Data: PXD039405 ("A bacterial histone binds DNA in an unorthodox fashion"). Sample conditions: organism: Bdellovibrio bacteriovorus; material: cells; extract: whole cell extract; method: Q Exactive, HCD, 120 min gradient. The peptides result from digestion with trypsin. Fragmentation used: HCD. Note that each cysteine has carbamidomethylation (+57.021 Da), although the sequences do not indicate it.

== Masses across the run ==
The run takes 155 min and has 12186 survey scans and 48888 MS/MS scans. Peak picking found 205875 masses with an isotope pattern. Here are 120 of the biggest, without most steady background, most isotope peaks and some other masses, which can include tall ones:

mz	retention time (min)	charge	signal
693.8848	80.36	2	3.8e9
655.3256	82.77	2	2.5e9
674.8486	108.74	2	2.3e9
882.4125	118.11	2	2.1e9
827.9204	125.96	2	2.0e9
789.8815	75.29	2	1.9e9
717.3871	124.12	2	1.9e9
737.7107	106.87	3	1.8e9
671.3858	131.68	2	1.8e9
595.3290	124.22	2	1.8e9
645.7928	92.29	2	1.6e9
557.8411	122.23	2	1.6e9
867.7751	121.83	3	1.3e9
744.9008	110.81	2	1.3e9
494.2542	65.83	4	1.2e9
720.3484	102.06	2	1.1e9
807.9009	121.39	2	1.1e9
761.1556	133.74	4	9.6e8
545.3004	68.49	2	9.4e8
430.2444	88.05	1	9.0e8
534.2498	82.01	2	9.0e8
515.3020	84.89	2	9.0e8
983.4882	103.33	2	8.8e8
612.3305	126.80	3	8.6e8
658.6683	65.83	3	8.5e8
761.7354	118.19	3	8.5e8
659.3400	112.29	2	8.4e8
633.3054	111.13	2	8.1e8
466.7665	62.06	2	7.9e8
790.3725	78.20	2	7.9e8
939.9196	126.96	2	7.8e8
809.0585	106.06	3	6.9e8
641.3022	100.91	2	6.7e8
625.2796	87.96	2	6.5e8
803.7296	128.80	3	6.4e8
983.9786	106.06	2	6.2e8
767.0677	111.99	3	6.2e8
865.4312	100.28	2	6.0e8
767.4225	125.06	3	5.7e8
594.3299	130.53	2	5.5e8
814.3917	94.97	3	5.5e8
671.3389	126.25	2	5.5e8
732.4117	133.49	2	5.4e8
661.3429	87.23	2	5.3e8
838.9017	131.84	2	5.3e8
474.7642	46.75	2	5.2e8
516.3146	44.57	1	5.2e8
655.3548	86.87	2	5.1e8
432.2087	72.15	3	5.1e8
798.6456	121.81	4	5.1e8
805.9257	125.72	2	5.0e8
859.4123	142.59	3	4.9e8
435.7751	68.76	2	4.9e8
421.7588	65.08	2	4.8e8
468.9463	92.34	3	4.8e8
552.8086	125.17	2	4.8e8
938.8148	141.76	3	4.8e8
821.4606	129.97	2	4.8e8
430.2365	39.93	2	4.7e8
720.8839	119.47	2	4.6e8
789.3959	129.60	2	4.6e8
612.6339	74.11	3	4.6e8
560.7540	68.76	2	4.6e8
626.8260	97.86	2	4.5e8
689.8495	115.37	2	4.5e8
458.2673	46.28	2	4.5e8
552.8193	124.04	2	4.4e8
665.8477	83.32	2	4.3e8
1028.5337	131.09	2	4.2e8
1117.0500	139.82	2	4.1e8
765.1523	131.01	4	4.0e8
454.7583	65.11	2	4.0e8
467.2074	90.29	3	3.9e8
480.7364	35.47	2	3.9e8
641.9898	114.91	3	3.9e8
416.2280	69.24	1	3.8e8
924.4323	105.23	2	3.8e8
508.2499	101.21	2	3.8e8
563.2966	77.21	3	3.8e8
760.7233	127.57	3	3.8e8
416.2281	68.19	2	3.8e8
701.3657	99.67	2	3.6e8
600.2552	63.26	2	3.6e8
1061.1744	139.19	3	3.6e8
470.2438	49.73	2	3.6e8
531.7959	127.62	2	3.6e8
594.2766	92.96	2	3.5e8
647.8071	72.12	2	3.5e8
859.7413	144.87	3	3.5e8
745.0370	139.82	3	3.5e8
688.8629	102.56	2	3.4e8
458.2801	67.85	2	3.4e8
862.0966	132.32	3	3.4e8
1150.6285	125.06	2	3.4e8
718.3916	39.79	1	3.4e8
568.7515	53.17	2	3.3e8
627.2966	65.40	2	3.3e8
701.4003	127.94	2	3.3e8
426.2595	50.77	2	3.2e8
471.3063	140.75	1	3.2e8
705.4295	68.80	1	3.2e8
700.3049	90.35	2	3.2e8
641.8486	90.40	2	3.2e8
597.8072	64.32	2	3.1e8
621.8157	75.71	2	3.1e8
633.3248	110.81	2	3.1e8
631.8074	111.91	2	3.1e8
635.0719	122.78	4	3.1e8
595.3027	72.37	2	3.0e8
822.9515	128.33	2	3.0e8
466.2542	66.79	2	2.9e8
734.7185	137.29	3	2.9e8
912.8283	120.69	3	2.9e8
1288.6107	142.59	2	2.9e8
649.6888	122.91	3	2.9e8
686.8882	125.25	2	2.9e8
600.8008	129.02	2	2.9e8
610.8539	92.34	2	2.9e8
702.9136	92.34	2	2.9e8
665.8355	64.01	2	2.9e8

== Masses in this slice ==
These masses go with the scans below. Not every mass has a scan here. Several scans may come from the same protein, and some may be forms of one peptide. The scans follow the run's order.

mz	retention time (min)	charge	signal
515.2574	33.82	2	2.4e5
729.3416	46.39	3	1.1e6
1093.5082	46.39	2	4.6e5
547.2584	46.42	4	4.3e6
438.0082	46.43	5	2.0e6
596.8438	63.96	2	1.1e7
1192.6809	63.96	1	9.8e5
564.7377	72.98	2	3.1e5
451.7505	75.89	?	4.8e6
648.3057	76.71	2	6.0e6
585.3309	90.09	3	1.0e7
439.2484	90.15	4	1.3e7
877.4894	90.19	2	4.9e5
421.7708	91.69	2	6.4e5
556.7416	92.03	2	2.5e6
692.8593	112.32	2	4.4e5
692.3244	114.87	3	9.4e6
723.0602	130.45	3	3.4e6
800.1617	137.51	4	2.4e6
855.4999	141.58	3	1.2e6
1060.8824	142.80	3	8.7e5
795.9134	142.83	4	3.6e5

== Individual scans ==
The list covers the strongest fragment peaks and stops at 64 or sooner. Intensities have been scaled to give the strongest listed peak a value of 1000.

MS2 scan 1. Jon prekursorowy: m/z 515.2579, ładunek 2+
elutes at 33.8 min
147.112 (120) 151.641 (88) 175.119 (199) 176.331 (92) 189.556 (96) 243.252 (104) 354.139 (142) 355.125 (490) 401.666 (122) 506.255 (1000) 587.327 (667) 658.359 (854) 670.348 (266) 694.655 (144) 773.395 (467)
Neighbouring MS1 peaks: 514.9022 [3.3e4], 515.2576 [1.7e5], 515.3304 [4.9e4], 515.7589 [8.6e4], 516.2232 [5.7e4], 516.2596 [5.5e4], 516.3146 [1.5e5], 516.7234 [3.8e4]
Peak annotations: 175.119 = y1, 587.327 = y5, 658.359 = y6, 773.395 = y7, 354.139 = b4-H2O, 355.125 = b4-NH3, 506.255 = precursor-H2O^2
Candidate peptides:
  QGADAANQVR	strong, 90%
Source protein: Putative methyltransferase (Bd1701, Q6MMD4)

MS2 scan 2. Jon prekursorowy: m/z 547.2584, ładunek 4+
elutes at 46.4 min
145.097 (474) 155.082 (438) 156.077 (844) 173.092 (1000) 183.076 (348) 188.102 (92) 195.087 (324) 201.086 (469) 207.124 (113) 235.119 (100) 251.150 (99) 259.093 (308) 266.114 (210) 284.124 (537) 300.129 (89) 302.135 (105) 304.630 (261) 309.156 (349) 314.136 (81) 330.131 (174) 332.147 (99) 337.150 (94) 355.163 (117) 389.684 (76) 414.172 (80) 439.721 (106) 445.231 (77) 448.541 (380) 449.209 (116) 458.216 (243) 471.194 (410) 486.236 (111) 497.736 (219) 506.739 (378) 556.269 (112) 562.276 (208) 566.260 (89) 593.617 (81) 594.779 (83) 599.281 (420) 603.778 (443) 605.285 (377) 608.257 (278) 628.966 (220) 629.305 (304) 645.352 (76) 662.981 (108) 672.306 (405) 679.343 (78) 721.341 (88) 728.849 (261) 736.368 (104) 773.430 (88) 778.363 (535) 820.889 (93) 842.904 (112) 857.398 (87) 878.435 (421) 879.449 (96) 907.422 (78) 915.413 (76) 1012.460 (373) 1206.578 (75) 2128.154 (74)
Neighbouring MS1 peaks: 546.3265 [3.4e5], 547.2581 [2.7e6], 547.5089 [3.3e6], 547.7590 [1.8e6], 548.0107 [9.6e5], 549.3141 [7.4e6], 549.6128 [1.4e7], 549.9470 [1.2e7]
Peak annotations: 156.077 = y1, 300.129 = y3, 414.172 = y4, 471.194 = y5, 608.257 = y6, 304.630 = y6^2, 721.341 = y7, 778.363 = y8, 389.684 = y8^2, 915.413 = y9, 458.216 = y9^2, 1012.460 = y10, 506.739 = y10^2, 603.778 = y12^2, 672.306 = y13^2, 448.541 = y13^3, 728.849 = y14^2, 486.236 = y14^3, 842.904 = y16^2, 562.276 = y16^3, 907.422 = y17^2, 605.285 = y17^3, 628.966 = y18^3, 201.086 = b2, 302.135 = b3, 195.087 = y2-H2O, 449.209 = y9-H2O^2, 497.736 = y10-H2O^2, 566.260 = y11-H2O^2, 594.779 = y12-H2O^2, 183.076 = b2-H2O, 284.124 = b3-H2O, 355.163 = b4-H2O, 173.092 = a2, 207.124 = int HP-CO, 235.119 = int HP, 251.150 = int LH, 259.093 = int EE, 330.131 = int AEE, 332.147 = int HGH, 445.231 = int LHGH, 629.305 = y18^3 iso1
Candidate peptides:
  EATAEEVLHGHPHGLHGNSGH	very strong, 99%
Source protein: Peptidyl-prolyl cis-trans isomerase (slyD, Q6MQW6)

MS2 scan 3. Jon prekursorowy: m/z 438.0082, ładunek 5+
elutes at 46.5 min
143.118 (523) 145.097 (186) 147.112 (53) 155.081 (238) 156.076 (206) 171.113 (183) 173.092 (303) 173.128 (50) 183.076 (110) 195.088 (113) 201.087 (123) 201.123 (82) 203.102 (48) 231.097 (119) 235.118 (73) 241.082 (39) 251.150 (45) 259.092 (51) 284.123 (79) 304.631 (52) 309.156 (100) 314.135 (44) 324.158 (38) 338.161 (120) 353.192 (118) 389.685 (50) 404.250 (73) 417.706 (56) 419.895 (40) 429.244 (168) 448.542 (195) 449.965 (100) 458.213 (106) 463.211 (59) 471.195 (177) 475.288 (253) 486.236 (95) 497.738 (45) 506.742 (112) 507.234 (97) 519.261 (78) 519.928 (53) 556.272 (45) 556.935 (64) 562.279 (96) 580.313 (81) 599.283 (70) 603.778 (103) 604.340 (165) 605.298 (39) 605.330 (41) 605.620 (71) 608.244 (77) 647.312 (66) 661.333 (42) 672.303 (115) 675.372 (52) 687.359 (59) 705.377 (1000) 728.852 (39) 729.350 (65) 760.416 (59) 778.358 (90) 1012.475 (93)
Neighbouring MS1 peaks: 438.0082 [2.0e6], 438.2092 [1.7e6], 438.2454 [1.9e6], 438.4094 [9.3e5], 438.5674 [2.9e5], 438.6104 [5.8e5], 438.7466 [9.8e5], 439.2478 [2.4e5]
The same neutral mass as scan 2, at another charge and at about the same time. The peaks in common include scan 2's y10^2, y12^2, y13^2, y13^3, y14^2, y14^3, y16^3 and y17^3.
Peak annotations: 156.076 = y1, 471.195 = y5, 608.244 = y6, 304.631 = y6^2, 778.358 = y8, 389.685 = y8^2, 458.213 = y9^2, 1012.475 = y10, 506.742 = y10^2, 338.161 = y10^3, 603.778 = y12^2, 672.303 = y13^2, 448.542 = y13^3, 728.852 = y14^2, 486.236 = y14^3, 519.261 = y15^3, 562.279 = y16^3, 605.298 = y17^3, 201.087 = b2, 195.088 = y2-H2O, 497.738 = y10-H2O^2, 183.076 = b2-H2O, 284.123 = b3-H2O, 173.092 = a2, 729.350 = y14^2 iso1
Candidate peptides:
  EATAEEVLHGHPHGLHGNSGH	very strong, 99%
Source protein: Peptidyl-prolyl cis-trans isomerase (slyD, Q6MQW6)

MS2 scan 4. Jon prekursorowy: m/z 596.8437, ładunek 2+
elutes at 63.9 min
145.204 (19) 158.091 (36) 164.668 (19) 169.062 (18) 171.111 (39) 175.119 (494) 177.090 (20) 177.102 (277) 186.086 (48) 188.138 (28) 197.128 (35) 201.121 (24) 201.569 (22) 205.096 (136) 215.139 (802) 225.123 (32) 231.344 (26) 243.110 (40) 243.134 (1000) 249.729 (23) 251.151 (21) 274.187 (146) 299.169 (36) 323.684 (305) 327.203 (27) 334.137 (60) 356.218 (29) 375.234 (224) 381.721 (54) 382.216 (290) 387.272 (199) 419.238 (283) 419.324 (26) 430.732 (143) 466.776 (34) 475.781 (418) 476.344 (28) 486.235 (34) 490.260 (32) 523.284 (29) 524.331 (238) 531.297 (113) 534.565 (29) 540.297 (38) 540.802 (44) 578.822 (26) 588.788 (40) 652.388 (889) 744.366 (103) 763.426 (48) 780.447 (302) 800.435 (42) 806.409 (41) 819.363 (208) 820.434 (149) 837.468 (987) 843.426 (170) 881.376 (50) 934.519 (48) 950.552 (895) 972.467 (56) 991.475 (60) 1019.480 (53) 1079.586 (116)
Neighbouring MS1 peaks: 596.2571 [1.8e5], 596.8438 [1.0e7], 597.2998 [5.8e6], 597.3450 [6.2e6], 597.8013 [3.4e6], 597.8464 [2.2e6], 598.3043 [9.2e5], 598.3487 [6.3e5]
Peak annotations: 175.119 = y1, 274.187 = y2, 387.272 = y3, 524.331 = y4, 652.388 = y6, 780.447 = y7, 837.468 = y8, 419.238 = y8^2, 950.552 = y9, 475.781 = y9^2, 1079.586 = y10, 540.297 = y10^2, 243.134 = b2, 356.218 = b3, 806.409 = b8, 158.091 = y1-NH3, 763.426 = y7-NH3, 382.216 = y7-NH3^2, 820.434 = y8-NH3, 531.297 = y10-H2O^2, 225.123 = b2-H2O, 523.284 = b5-H2O, 215.139 = a2, 171.111 = int LG, 186.086 = int GQ, 243.110 = int GQG, 251.151 = int HI, 299.169 = int LGQ, 540.802 = y10^2 iso1
Candidate peptides:
  LELGQGAHIVR	very strong, 99%
Source protein: Peptidyl-prolyl cis-trans isomerase (slyD, Q6MQW6)

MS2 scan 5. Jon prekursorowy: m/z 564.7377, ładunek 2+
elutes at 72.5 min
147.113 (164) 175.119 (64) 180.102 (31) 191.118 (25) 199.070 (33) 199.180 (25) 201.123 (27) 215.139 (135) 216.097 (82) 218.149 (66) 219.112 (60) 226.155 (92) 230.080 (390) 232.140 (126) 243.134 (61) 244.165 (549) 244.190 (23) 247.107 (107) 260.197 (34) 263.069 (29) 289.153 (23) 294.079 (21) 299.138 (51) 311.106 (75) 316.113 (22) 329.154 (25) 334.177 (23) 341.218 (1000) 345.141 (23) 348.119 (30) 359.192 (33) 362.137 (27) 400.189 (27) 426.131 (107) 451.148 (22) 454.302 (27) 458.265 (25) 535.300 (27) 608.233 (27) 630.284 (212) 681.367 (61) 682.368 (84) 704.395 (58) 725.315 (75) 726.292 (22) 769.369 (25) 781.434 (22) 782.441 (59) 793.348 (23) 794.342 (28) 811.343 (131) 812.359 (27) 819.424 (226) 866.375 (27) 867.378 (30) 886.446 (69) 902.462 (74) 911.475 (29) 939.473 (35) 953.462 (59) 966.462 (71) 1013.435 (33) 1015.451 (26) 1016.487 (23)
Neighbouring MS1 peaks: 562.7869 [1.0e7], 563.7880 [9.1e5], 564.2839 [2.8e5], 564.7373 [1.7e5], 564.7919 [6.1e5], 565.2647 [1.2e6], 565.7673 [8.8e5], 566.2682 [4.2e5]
Peak annotations: 147.113 = y1, 244.165 = y2, 458.265 = y4, 1013.435 = y8, 230.080 = b2, 226.155 = y2-H2O, 362.137 = int M[Oxidation]DV
Candidate peptides:
  DNM[Oxidation]FM[Oxidation]DVPK	very strong, 98%
Source protein: Peptidyl-prolyl cis-trans isomerase (slyD, Q6MQW6)
Another precursor seems to contribute: YM[Oxidation]DYSLPPK, charge 2, m/z 565.27; its peaks: 311.106 = b2, 341.218 = y3, 426.131 = b3, 454.302 = y4, 704.395 = y6, 819.424 = y7, 966.462 = y8

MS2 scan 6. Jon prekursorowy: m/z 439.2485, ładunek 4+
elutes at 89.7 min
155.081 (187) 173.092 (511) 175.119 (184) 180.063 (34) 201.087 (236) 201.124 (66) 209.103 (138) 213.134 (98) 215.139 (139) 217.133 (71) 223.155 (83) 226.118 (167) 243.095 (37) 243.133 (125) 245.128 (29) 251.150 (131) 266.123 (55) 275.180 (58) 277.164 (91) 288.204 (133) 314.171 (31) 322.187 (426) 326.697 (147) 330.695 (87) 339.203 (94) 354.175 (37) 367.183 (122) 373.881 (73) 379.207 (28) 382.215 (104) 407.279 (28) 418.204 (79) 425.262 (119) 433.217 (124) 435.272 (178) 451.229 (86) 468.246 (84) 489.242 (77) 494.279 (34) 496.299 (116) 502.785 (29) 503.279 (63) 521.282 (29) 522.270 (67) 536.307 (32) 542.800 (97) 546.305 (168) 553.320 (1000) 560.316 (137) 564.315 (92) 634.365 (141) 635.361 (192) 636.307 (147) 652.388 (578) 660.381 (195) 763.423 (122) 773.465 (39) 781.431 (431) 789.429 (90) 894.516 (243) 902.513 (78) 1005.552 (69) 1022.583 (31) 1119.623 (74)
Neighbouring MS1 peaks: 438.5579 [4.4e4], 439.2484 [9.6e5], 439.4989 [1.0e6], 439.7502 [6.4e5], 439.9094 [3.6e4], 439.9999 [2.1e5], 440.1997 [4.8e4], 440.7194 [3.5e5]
Peak annotations: 175.119 = y1, 288.204 = y2, 425.262 = y3, 213.134 = y3^2, 496.299 = y4, 553.320 = y5, 277.164 = y5^2, 652.388 = y6, 326.697 = y6^2, 781.431 = y7, 894.516 = y8, 1022.583 = y9, 1119.623 = y10, 560.316 = y10^2, 373.881 = y10^3, 201.087 = b2, 314.171 = b3, 522.270 = b5, 763.423 = y7-H2O, 382.215 = y7-H2O^2, 1005.552 = y9-NH3, 502.785 = y9-H2O^2, 503.279 = y9-NH3^2, 173.092 = a2, 209.103 = int AH, 215.139 = int EL-CO, 223.155 = int HL-CO, 226.118 = int PQ, 243.133 = int EL, 251.150 = int HL, 266.123 = int GAH, 322.187 = int LAH, 339.203 = int LPQ, 379.207 = int GAHL, 435.272 = int LAHL, 451.229 = int ELAH, 468.246 = int PQLE
Candidate peptides:
  AELAHLPQLEVGAHLR	very strong, 99%
Source protein: Peptidyl-prolyl cis-trans isomerase (slyD, Q6MQW6)

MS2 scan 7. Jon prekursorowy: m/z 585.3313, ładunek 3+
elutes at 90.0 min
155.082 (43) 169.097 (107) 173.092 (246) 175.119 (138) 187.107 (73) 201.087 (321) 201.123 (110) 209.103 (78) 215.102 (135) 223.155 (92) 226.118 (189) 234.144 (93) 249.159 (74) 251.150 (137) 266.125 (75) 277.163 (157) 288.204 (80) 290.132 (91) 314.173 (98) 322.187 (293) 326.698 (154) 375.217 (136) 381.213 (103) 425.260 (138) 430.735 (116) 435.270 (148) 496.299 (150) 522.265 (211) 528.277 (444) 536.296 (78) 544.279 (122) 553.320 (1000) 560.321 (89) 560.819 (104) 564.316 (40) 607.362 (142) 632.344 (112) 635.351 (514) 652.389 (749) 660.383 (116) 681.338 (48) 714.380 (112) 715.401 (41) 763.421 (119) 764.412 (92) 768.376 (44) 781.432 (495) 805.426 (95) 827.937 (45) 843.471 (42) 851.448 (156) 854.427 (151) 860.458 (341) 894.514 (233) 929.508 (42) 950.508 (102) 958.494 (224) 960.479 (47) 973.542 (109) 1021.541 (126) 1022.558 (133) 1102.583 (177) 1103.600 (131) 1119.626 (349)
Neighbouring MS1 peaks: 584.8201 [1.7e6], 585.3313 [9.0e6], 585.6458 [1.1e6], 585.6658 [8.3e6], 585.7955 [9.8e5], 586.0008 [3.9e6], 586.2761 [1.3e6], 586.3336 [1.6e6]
The same neutral mass as scan 6, in a different charge state and at about the same time. Recurring here: that scan's y5, y5^2, y6, y6^2, y7, y8, y10 and y10^2.
Peak annotations: 175.119 = y1, 288.204 = y2, 425.260 = y3, 496.299 = y4, 553.320 = y5, 277.163 = y5^2, 652.389 = y6, 326.698 = y6^2, 781.432 = y7, 894.514 = y8, 1022.558 = y9, 1119.626 = y10, 560.321 = y10^2, 201.087 = b2, 314.173 = b3, 522.265 = b5, 635.351 = b6, 860.458 = b8, 430.735 = b8^2, 973.542 = b9, 1102.583 = b10, 536.296 = y5-NH3, 763.421 = y7-H2O, 764.412 = y7-NH3, 173.092 = a2, 209.103 = int AH, 223.155 = int HL-CO, 226.118 = int PQ, 251.150 = int HL, 266.125 = int GAH, 322.187 = int LAH, 435.270 = int LAHL, 560.819 = y10^2 iso1
Candidate peptides:
  AELAHLPQLEVGAHLR	very strong, 99%
Source protein: Peptidyl-prolyl cis-trans isomerase (slyD, Q6MQW6)

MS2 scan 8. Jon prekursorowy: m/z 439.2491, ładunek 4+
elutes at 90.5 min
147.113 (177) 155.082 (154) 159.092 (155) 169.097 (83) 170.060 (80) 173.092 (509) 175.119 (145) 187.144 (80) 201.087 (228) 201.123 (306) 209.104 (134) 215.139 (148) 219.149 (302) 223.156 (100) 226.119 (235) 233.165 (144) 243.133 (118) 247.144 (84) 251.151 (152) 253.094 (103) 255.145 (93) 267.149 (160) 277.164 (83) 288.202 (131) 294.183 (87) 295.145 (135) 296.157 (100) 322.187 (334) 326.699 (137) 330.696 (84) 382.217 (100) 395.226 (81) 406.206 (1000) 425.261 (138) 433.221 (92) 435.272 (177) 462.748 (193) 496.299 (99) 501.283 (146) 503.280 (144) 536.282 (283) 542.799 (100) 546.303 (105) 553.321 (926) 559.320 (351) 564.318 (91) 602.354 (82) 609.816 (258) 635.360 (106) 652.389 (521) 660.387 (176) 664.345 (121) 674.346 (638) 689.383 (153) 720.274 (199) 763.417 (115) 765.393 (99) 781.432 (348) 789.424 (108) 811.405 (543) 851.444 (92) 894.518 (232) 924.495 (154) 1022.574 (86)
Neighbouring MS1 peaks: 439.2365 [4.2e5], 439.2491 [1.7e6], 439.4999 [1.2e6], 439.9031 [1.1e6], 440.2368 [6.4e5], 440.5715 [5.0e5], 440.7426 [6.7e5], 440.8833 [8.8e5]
Same precursor as scan 6. Recurring here: that scan's y4, y5, y5^2, y6, y6^2, y7, y8 and y9.
Peak annotations: 175.119 = y1, 288.202 = y2, 425.261 = y3, 496.299 = y4, 553.321 = y5, 277.164 = y5^2, 652.389 = y6, 326.699 = y6^2, 781.432 = y7, 894.518 = y8, 1022.574 = y9, 201.087 = b2, 763.417 = y7-H2O, 382.217 = y7-H2O^2, 503.280 = y9-NH3^2, 296.157 = b3-H2O, 542.799 = b10-H2O^2, 173.092 = a2, 322.187 = int LAH, 435.272 = int LAHL
Candidate peptides:
  AELAHLPQLEVGAHLR	very strong, 99%
Source protein: Peptidyl-prolyl cis-trans isomerase (slyD, Q6MQW6)
Another precursor seems to contribute: VFFIHDSSLPR, charge 3, m/z 439.90; its peaks: 247.144 = b2, 559.320 = y5, 674.346 = y6, 811.405 = y7, 924.495 = y8

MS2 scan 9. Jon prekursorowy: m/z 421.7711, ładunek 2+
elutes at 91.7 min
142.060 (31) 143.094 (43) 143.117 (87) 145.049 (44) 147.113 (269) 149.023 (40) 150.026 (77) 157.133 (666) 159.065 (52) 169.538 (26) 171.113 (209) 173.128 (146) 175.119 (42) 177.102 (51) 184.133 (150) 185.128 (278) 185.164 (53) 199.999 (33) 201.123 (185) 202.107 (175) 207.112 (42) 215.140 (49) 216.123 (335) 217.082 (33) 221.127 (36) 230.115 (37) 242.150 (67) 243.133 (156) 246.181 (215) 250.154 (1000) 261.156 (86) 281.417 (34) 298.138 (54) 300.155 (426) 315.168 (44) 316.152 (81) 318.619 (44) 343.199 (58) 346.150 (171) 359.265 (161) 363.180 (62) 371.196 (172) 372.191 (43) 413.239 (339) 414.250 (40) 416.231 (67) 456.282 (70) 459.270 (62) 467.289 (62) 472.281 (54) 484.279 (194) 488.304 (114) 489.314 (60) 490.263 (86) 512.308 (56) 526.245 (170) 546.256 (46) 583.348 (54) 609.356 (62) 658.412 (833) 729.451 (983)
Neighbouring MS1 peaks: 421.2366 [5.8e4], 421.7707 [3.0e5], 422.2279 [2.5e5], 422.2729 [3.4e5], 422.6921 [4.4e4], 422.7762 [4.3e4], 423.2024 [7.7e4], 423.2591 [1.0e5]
Peak annotations: 147.113 = y1, 246.181 = y2, 359.265 = y3, 488.304 = y4, 658.412 = y6, 729.451 = y7, 185.128 = b2, 242.150 = b3, 484.279 = b5, 157.133 = a2, 456.282 = a5, 143.117 = int GL-CO, 171.113 = int GL, 215.140 = int LE-CO, 243.133 = int LE, 300.155 = int GLE, 413.239 = int GLEL
Candidate peptides:
  LAGLELVK	very strong, 99%
Source protein: Putative methyltransferase (Bd1701, Q6MMD4)

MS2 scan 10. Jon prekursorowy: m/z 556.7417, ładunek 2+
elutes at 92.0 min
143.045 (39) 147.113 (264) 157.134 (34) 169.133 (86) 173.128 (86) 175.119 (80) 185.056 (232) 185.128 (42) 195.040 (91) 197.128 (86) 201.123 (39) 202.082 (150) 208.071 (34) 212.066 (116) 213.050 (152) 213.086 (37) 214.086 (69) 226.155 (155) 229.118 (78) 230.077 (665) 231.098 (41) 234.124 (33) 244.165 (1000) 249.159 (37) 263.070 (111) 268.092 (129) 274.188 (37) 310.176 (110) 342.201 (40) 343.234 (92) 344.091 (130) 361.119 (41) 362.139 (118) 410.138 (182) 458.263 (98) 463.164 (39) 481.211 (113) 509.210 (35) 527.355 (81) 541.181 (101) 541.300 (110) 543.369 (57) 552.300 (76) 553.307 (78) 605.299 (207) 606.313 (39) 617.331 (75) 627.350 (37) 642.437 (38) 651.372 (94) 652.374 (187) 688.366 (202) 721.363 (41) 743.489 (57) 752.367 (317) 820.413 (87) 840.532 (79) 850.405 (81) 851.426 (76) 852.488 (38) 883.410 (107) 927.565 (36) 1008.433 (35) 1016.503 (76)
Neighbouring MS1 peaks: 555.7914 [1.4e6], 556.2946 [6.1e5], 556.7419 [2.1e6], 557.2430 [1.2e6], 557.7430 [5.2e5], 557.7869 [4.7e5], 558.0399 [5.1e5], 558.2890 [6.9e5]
Against scan 5, the neutral mass is about 15.99 Da lighter. Recurring here: that scan's b2, y1, y2 and y4.
Peak annotations: 147.113 = y1, 244.165 = y2, 343.234 = y3, 458.263 = y4, 605.299 = y5, 752.367 = y6, 883.410 = y7, 230.077 = b2, 361.119 = b3, 226.155 = y2-H2O, 541.300 = y5-CH4SO, 688.366 = y6-CH4SO, 212.066 = b2-H2O, 213.050 = b2-NH3, 344.091 = b3-NH3, 202.082 = a2, 169.133 = int VP-CO, 197.128 = int VP, 263.070 = int M[Oxidation]D, 362.139 = int M[Oxidation]DV, 410.138 = int FM[Oxidation]D, 509.210 = int FM[Oxidation]DV, 541.181 = int MFM[Oxidation]D
Candidate peptides:
  DNMFM[Oxidation]DVPK	very strong, 99%
Source protein: Peptidyl-prolyl cis-trans isomerase (slyD, Q6MQW6)

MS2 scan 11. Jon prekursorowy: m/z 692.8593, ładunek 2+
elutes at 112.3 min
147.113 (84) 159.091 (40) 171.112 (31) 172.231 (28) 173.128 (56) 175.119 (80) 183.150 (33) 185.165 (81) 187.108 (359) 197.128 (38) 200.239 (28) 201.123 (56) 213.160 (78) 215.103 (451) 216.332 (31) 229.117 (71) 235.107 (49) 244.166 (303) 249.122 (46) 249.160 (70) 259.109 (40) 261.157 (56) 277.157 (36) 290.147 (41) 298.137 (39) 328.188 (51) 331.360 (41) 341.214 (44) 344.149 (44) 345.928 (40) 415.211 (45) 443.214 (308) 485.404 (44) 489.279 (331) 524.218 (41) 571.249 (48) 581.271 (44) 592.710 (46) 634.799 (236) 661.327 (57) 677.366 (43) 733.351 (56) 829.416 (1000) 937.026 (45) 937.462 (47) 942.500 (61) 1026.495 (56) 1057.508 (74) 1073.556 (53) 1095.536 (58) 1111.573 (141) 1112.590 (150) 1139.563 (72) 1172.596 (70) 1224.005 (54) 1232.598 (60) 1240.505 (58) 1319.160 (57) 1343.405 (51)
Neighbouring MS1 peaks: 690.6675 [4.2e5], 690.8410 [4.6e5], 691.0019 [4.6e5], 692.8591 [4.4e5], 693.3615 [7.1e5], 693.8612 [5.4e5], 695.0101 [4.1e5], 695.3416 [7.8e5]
Peak annotations: 175.119 = y1, 489.279 = y5, 661.327 = y7, 829.416 = y9, 415.211 = y9^2, 942.500 = y10, 215.103 = b2, 328.188 = b3, 443.214 = b4, 1139.563 = b12, 187.108 = a2, 185.165 = int VL-CO, 201.123 = int LD-CO, 213.160 = int VL, 229.117 = int LD
Candidate peptides:
  DVLDLPAGN[Deamidated]GVSAR	very strong, 98%
Source protein: Putative methyltransferase (Bd1701, Q6MMD4)

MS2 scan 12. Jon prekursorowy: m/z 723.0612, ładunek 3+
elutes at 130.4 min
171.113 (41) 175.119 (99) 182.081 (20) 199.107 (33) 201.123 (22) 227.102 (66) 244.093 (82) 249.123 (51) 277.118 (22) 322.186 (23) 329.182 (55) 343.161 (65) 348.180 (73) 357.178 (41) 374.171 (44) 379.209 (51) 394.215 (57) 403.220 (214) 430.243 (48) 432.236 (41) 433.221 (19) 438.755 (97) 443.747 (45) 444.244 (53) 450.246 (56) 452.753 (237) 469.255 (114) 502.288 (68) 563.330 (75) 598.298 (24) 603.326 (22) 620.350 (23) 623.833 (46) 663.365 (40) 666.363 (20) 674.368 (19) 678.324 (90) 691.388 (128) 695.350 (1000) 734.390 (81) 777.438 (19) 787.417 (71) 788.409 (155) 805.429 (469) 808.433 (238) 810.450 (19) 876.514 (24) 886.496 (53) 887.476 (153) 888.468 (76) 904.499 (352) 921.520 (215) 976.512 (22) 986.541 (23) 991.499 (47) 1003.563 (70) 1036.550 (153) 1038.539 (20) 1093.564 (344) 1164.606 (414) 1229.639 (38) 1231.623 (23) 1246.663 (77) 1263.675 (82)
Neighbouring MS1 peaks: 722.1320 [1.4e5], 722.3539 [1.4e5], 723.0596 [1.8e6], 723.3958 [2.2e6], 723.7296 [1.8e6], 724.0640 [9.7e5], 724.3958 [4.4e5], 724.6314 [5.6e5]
Peak annotations: 175.119 = y1, 322.186 = y2, 469.255 = y3, 598.298 = y4, 695.350 = y5, 348.180 = y5^2, 808.433 = y6, 921.520 = y7, 1036.550 = y8, 1093.564 = y9, 1164.606 = y10, 1263.675 = y11, 379.209 = b3, 450.246 = b4, 563.330 = b5, 620.350 = b6, 691.388 = b7, 805.429 = b8, 403.220 = b8^2, 904.499 = b9, 452.753 = b9^2, 1003.563 = b10, 502.288 = b10^2, 1246.663 = b13, 623.833 = b13^2, 678.324 = y5-NH3, 432.236 = b4-H2O, 433.221 = b4-NH3, 603.326 = b6-NH3, 674.368 = b7-NH3, 787.417 = b8-H2O, 788.409 = b8-NH3, 394.215 = b8-H2O^2, 886.496 = b9-H2O, 887.476 = b9-NH3, 443.747 = b9-H2O^2, 444.244 = b9-NH3^2, 986.541 = b10-NH3, 1229.639 = b13-NH3, 777.438 = a8, 171.113 = int LG, 199.107 = int PE-CO, 227.102 = int PE, 244.093 = int AGD, 249.123 = int EF-CO, 277.118 = int EF, 343.161 = int VAGD, 357.178 = int AGDL, 374.171 = int PEF
Candidate peptides:
  QLHALGANVVAGDLIPEFFR	very strong, 99%
Source protein: Putative methyltransferase (Bd1701, Q6MMD4)

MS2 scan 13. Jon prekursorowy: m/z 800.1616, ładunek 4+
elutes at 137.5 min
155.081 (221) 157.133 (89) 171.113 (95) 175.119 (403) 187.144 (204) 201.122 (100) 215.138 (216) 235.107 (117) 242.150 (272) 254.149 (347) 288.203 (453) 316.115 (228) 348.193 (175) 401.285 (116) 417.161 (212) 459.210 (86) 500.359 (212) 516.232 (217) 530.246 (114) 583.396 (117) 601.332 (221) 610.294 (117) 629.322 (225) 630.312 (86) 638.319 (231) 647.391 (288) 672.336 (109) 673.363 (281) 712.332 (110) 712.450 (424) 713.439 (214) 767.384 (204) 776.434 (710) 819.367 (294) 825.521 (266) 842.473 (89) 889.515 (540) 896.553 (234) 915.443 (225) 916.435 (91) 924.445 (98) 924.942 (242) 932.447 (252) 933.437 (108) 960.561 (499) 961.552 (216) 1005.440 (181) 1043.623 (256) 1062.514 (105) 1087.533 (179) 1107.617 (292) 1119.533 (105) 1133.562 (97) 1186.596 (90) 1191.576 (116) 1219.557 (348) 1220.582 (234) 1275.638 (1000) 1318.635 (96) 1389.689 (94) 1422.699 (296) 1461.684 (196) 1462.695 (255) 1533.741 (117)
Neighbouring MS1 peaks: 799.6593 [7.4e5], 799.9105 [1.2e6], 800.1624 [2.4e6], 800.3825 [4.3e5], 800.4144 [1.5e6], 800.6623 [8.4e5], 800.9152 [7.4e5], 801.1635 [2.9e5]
Peak annotations: 175.119 = y1, 288.203 = y2, 401.285 = y3, 500.359 = y4, 647.391 = y5, 776.434 = y6, 889.515 = y7, 960.561 = y8, 1107.617 = y9, 215.138 = b2, 459.210 = b4, 530.246 = b5, 629.322 = b6, 924.445 = b18^2, 1275.638 = b24^2, 583.396 = y5-CH4SO, 825.521 = y7-CH4SO, 896.553 = y8-CH4SO, 1043.623 = y9-CH4SO, 1533.741 = y28-NH3^2, 915.443 = b18-H2O^2, 1389.689 = b26-H2O^2, 187.144 = a2, 171.113 = int AV, 201.122 = int VT, 242.150 = int LAG, 316.115 = int DEA, 417.161 = int TDEA, 924.942 = b18^2 iso1
Candidate peptides:
  ITDEAVTLDGNHPLAGQDLEFAIEM[Oxidation]VLIR with an M+1 precursor	strong, 95%
Source protein: Peptidyl-prolyl cis-trans isomerase (slyD, Q6MQW6)

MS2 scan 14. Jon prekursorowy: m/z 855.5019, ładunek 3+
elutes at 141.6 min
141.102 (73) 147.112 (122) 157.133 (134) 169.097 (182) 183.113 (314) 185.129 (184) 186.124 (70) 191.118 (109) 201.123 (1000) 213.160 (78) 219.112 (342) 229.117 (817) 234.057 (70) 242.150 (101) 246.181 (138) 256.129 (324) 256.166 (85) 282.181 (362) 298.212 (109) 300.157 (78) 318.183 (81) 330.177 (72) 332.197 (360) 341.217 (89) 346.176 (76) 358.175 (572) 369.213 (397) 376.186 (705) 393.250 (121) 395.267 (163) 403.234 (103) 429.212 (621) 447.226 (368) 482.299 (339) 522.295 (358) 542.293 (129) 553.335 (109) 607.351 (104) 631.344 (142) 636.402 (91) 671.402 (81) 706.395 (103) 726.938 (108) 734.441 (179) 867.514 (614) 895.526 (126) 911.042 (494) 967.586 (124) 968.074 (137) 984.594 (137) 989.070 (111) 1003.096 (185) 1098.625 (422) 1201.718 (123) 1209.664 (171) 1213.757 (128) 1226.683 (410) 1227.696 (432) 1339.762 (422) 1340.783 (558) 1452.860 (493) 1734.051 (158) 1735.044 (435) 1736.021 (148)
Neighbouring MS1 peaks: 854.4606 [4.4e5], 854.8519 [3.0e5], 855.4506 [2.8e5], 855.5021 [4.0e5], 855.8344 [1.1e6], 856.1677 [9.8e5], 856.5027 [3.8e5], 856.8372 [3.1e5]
Peak annotations: 147.112 = y1, 246.181 = y2, 393.250 = y3, 522.295 = y4, 734.441 = y6, 984.594 = y8, 1098.625 = y9, 1226.683 = y10, 1339.762 = y11, 1452.860 = y12, 726.938 = y12^2, 1734.051 = y15, 867.514 = y15^2, 911.042 = y16^2, 967.586 = y17^2, 1003.096 = y18^2, 229.117 = b2, 376.186 = b3, 447.226 = b4, 631.344 = b6, 1209.664 = y10-NH3, 358.175 = b3-H2O, 429.212 = b4-H2O, 542.293 = b5-H2O, 201.123 = a2, 141.102 = int PA-CO, 157.133 = int AL-CO, 169.097 = int PA, 185.129 = int AL, 191.118 = int FA-CO, 213.160 = int LV, 219.112 = int FA, 242.150 = int LQ, 256.129 = int SPA, 256.166 = int ALA, 282.181 = int PAI, 298.212 = int LAL, 318.183 = int VFA, 332.197 = int FAL, 369.213 = int ALSP, 395.267 = int PAIL, 403.234 = int FALA, 1227.696 = y10 iso1
Candidate peptides:
  EVFALALSPAILLQNHLLVEFVK	very strong, 99%
Source protein: Putative methyltransferase (Bd1701, Q6MMD4)

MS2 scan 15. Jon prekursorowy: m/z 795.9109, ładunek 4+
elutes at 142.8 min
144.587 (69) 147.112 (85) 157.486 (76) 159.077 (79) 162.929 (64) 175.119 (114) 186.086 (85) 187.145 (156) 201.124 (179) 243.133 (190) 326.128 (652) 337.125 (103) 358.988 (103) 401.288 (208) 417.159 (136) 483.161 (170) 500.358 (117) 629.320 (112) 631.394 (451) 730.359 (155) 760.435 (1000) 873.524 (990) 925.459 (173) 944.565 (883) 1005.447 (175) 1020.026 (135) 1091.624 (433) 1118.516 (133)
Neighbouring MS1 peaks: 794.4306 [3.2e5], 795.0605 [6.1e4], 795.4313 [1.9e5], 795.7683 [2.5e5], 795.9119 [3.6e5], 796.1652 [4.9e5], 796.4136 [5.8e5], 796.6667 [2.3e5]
Peak annotations: 175.119 = y1, 401.288 = y3, 500.358 = y4, 631.394 = y5, 760.435 = y6, 873.524 = y7, 944.565 = y8, 1091.624 = y9, 629.320 = b6, 730.359 = b7, 187.145 = a2, 186.086 = int GQ, 201.124 = int VT, 243.133 = int LE, 417.159 = int TDEA
Candidate peptides:
  ITDEAVTLDGNHPLAGQDLEFAIEMVLIR	strong, 90%
Source protein: Peptidyl-prolyl cis-trans isomerase (slyD, Q6MQW6)

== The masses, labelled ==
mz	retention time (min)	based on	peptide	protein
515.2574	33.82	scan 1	QGADAANQVR	Putative methyltransferase (Q6MMD4)
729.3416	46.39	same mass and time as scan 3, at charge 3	EATAEEVLHGHPHGLHGNSGH	slyD
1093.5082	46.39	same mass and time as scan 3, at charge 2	EATAEEVLHGHPHGLHGNSGH	slyD
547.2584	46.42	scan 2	EATAEEVLHGHPHGLHGNSGH	slyD
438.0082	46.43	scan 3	EATAEEVLHGHPHGLHGNSGH	slyD
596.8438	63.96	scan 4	LELGQGAHIVR	slyD
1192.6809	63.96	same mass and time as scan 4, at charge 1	LELGQGAHIVR	slyD
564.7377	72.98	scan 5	DNM[Oxidation]FM[Oxidation]DVPK	slyD
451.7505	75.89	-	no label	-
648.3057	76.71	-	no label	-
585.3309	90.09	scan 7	AELAHLPQLEVGAHLR	slyD
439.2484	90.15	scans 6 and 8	AELAHLPQLEVGAHLR	slyD
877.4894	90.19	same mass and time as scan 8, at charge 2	AELAHLPQLEVGAHLR	slyD
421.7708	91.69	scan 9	LAGLELVK	Putative methyltransferase (Q6MMD4)
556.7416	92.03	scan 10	DNMFM[Oxidation]DVPK	slyD
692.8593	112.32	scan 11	DVLDLPAGN[Deamidated]GVSAR	Putative methyltransferase (Q6MMD4)
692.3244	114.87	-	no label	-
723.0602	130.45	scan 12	QLHALGANVVAGDLIPEFFR	Putative methyltransferase (Q6MMD4)
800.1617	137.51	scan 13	ITDEAVTLDGNHPLAGQDLEFAIEM[Oxidation]VLIR with an M+1 precursor	slyD
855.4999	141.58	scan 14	EVFALALSPAILLQNHLLVEFVK	Putative methyltransferase (Q6MMD4)
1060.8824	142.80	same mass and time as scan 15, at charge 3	ITDEAVTLDGNHPLAGQDLEFAIEMVLIR	slyD
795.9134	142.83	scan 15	ITDEAVTLDGNHPLAGQDLEFAIEMVLIR	slyD

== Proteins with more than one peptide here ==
- Scans 1, 9, 11, 12 and 14: 5 peptides of Putative methyltransferase (Bd1701, Q6MMD4). These scans cover residues 28-61, 180-187 and 223-255 of its 275 residues.
- Scans 2, 3, 4, 5, 6, 7, 8, 10, 13 and 15: 5 peptides of Peptidyl-prolyl cis-trans isomerase (slyD, Q6MQW6). These scans cover residues 69-104 and 108-157 of its 157 residues.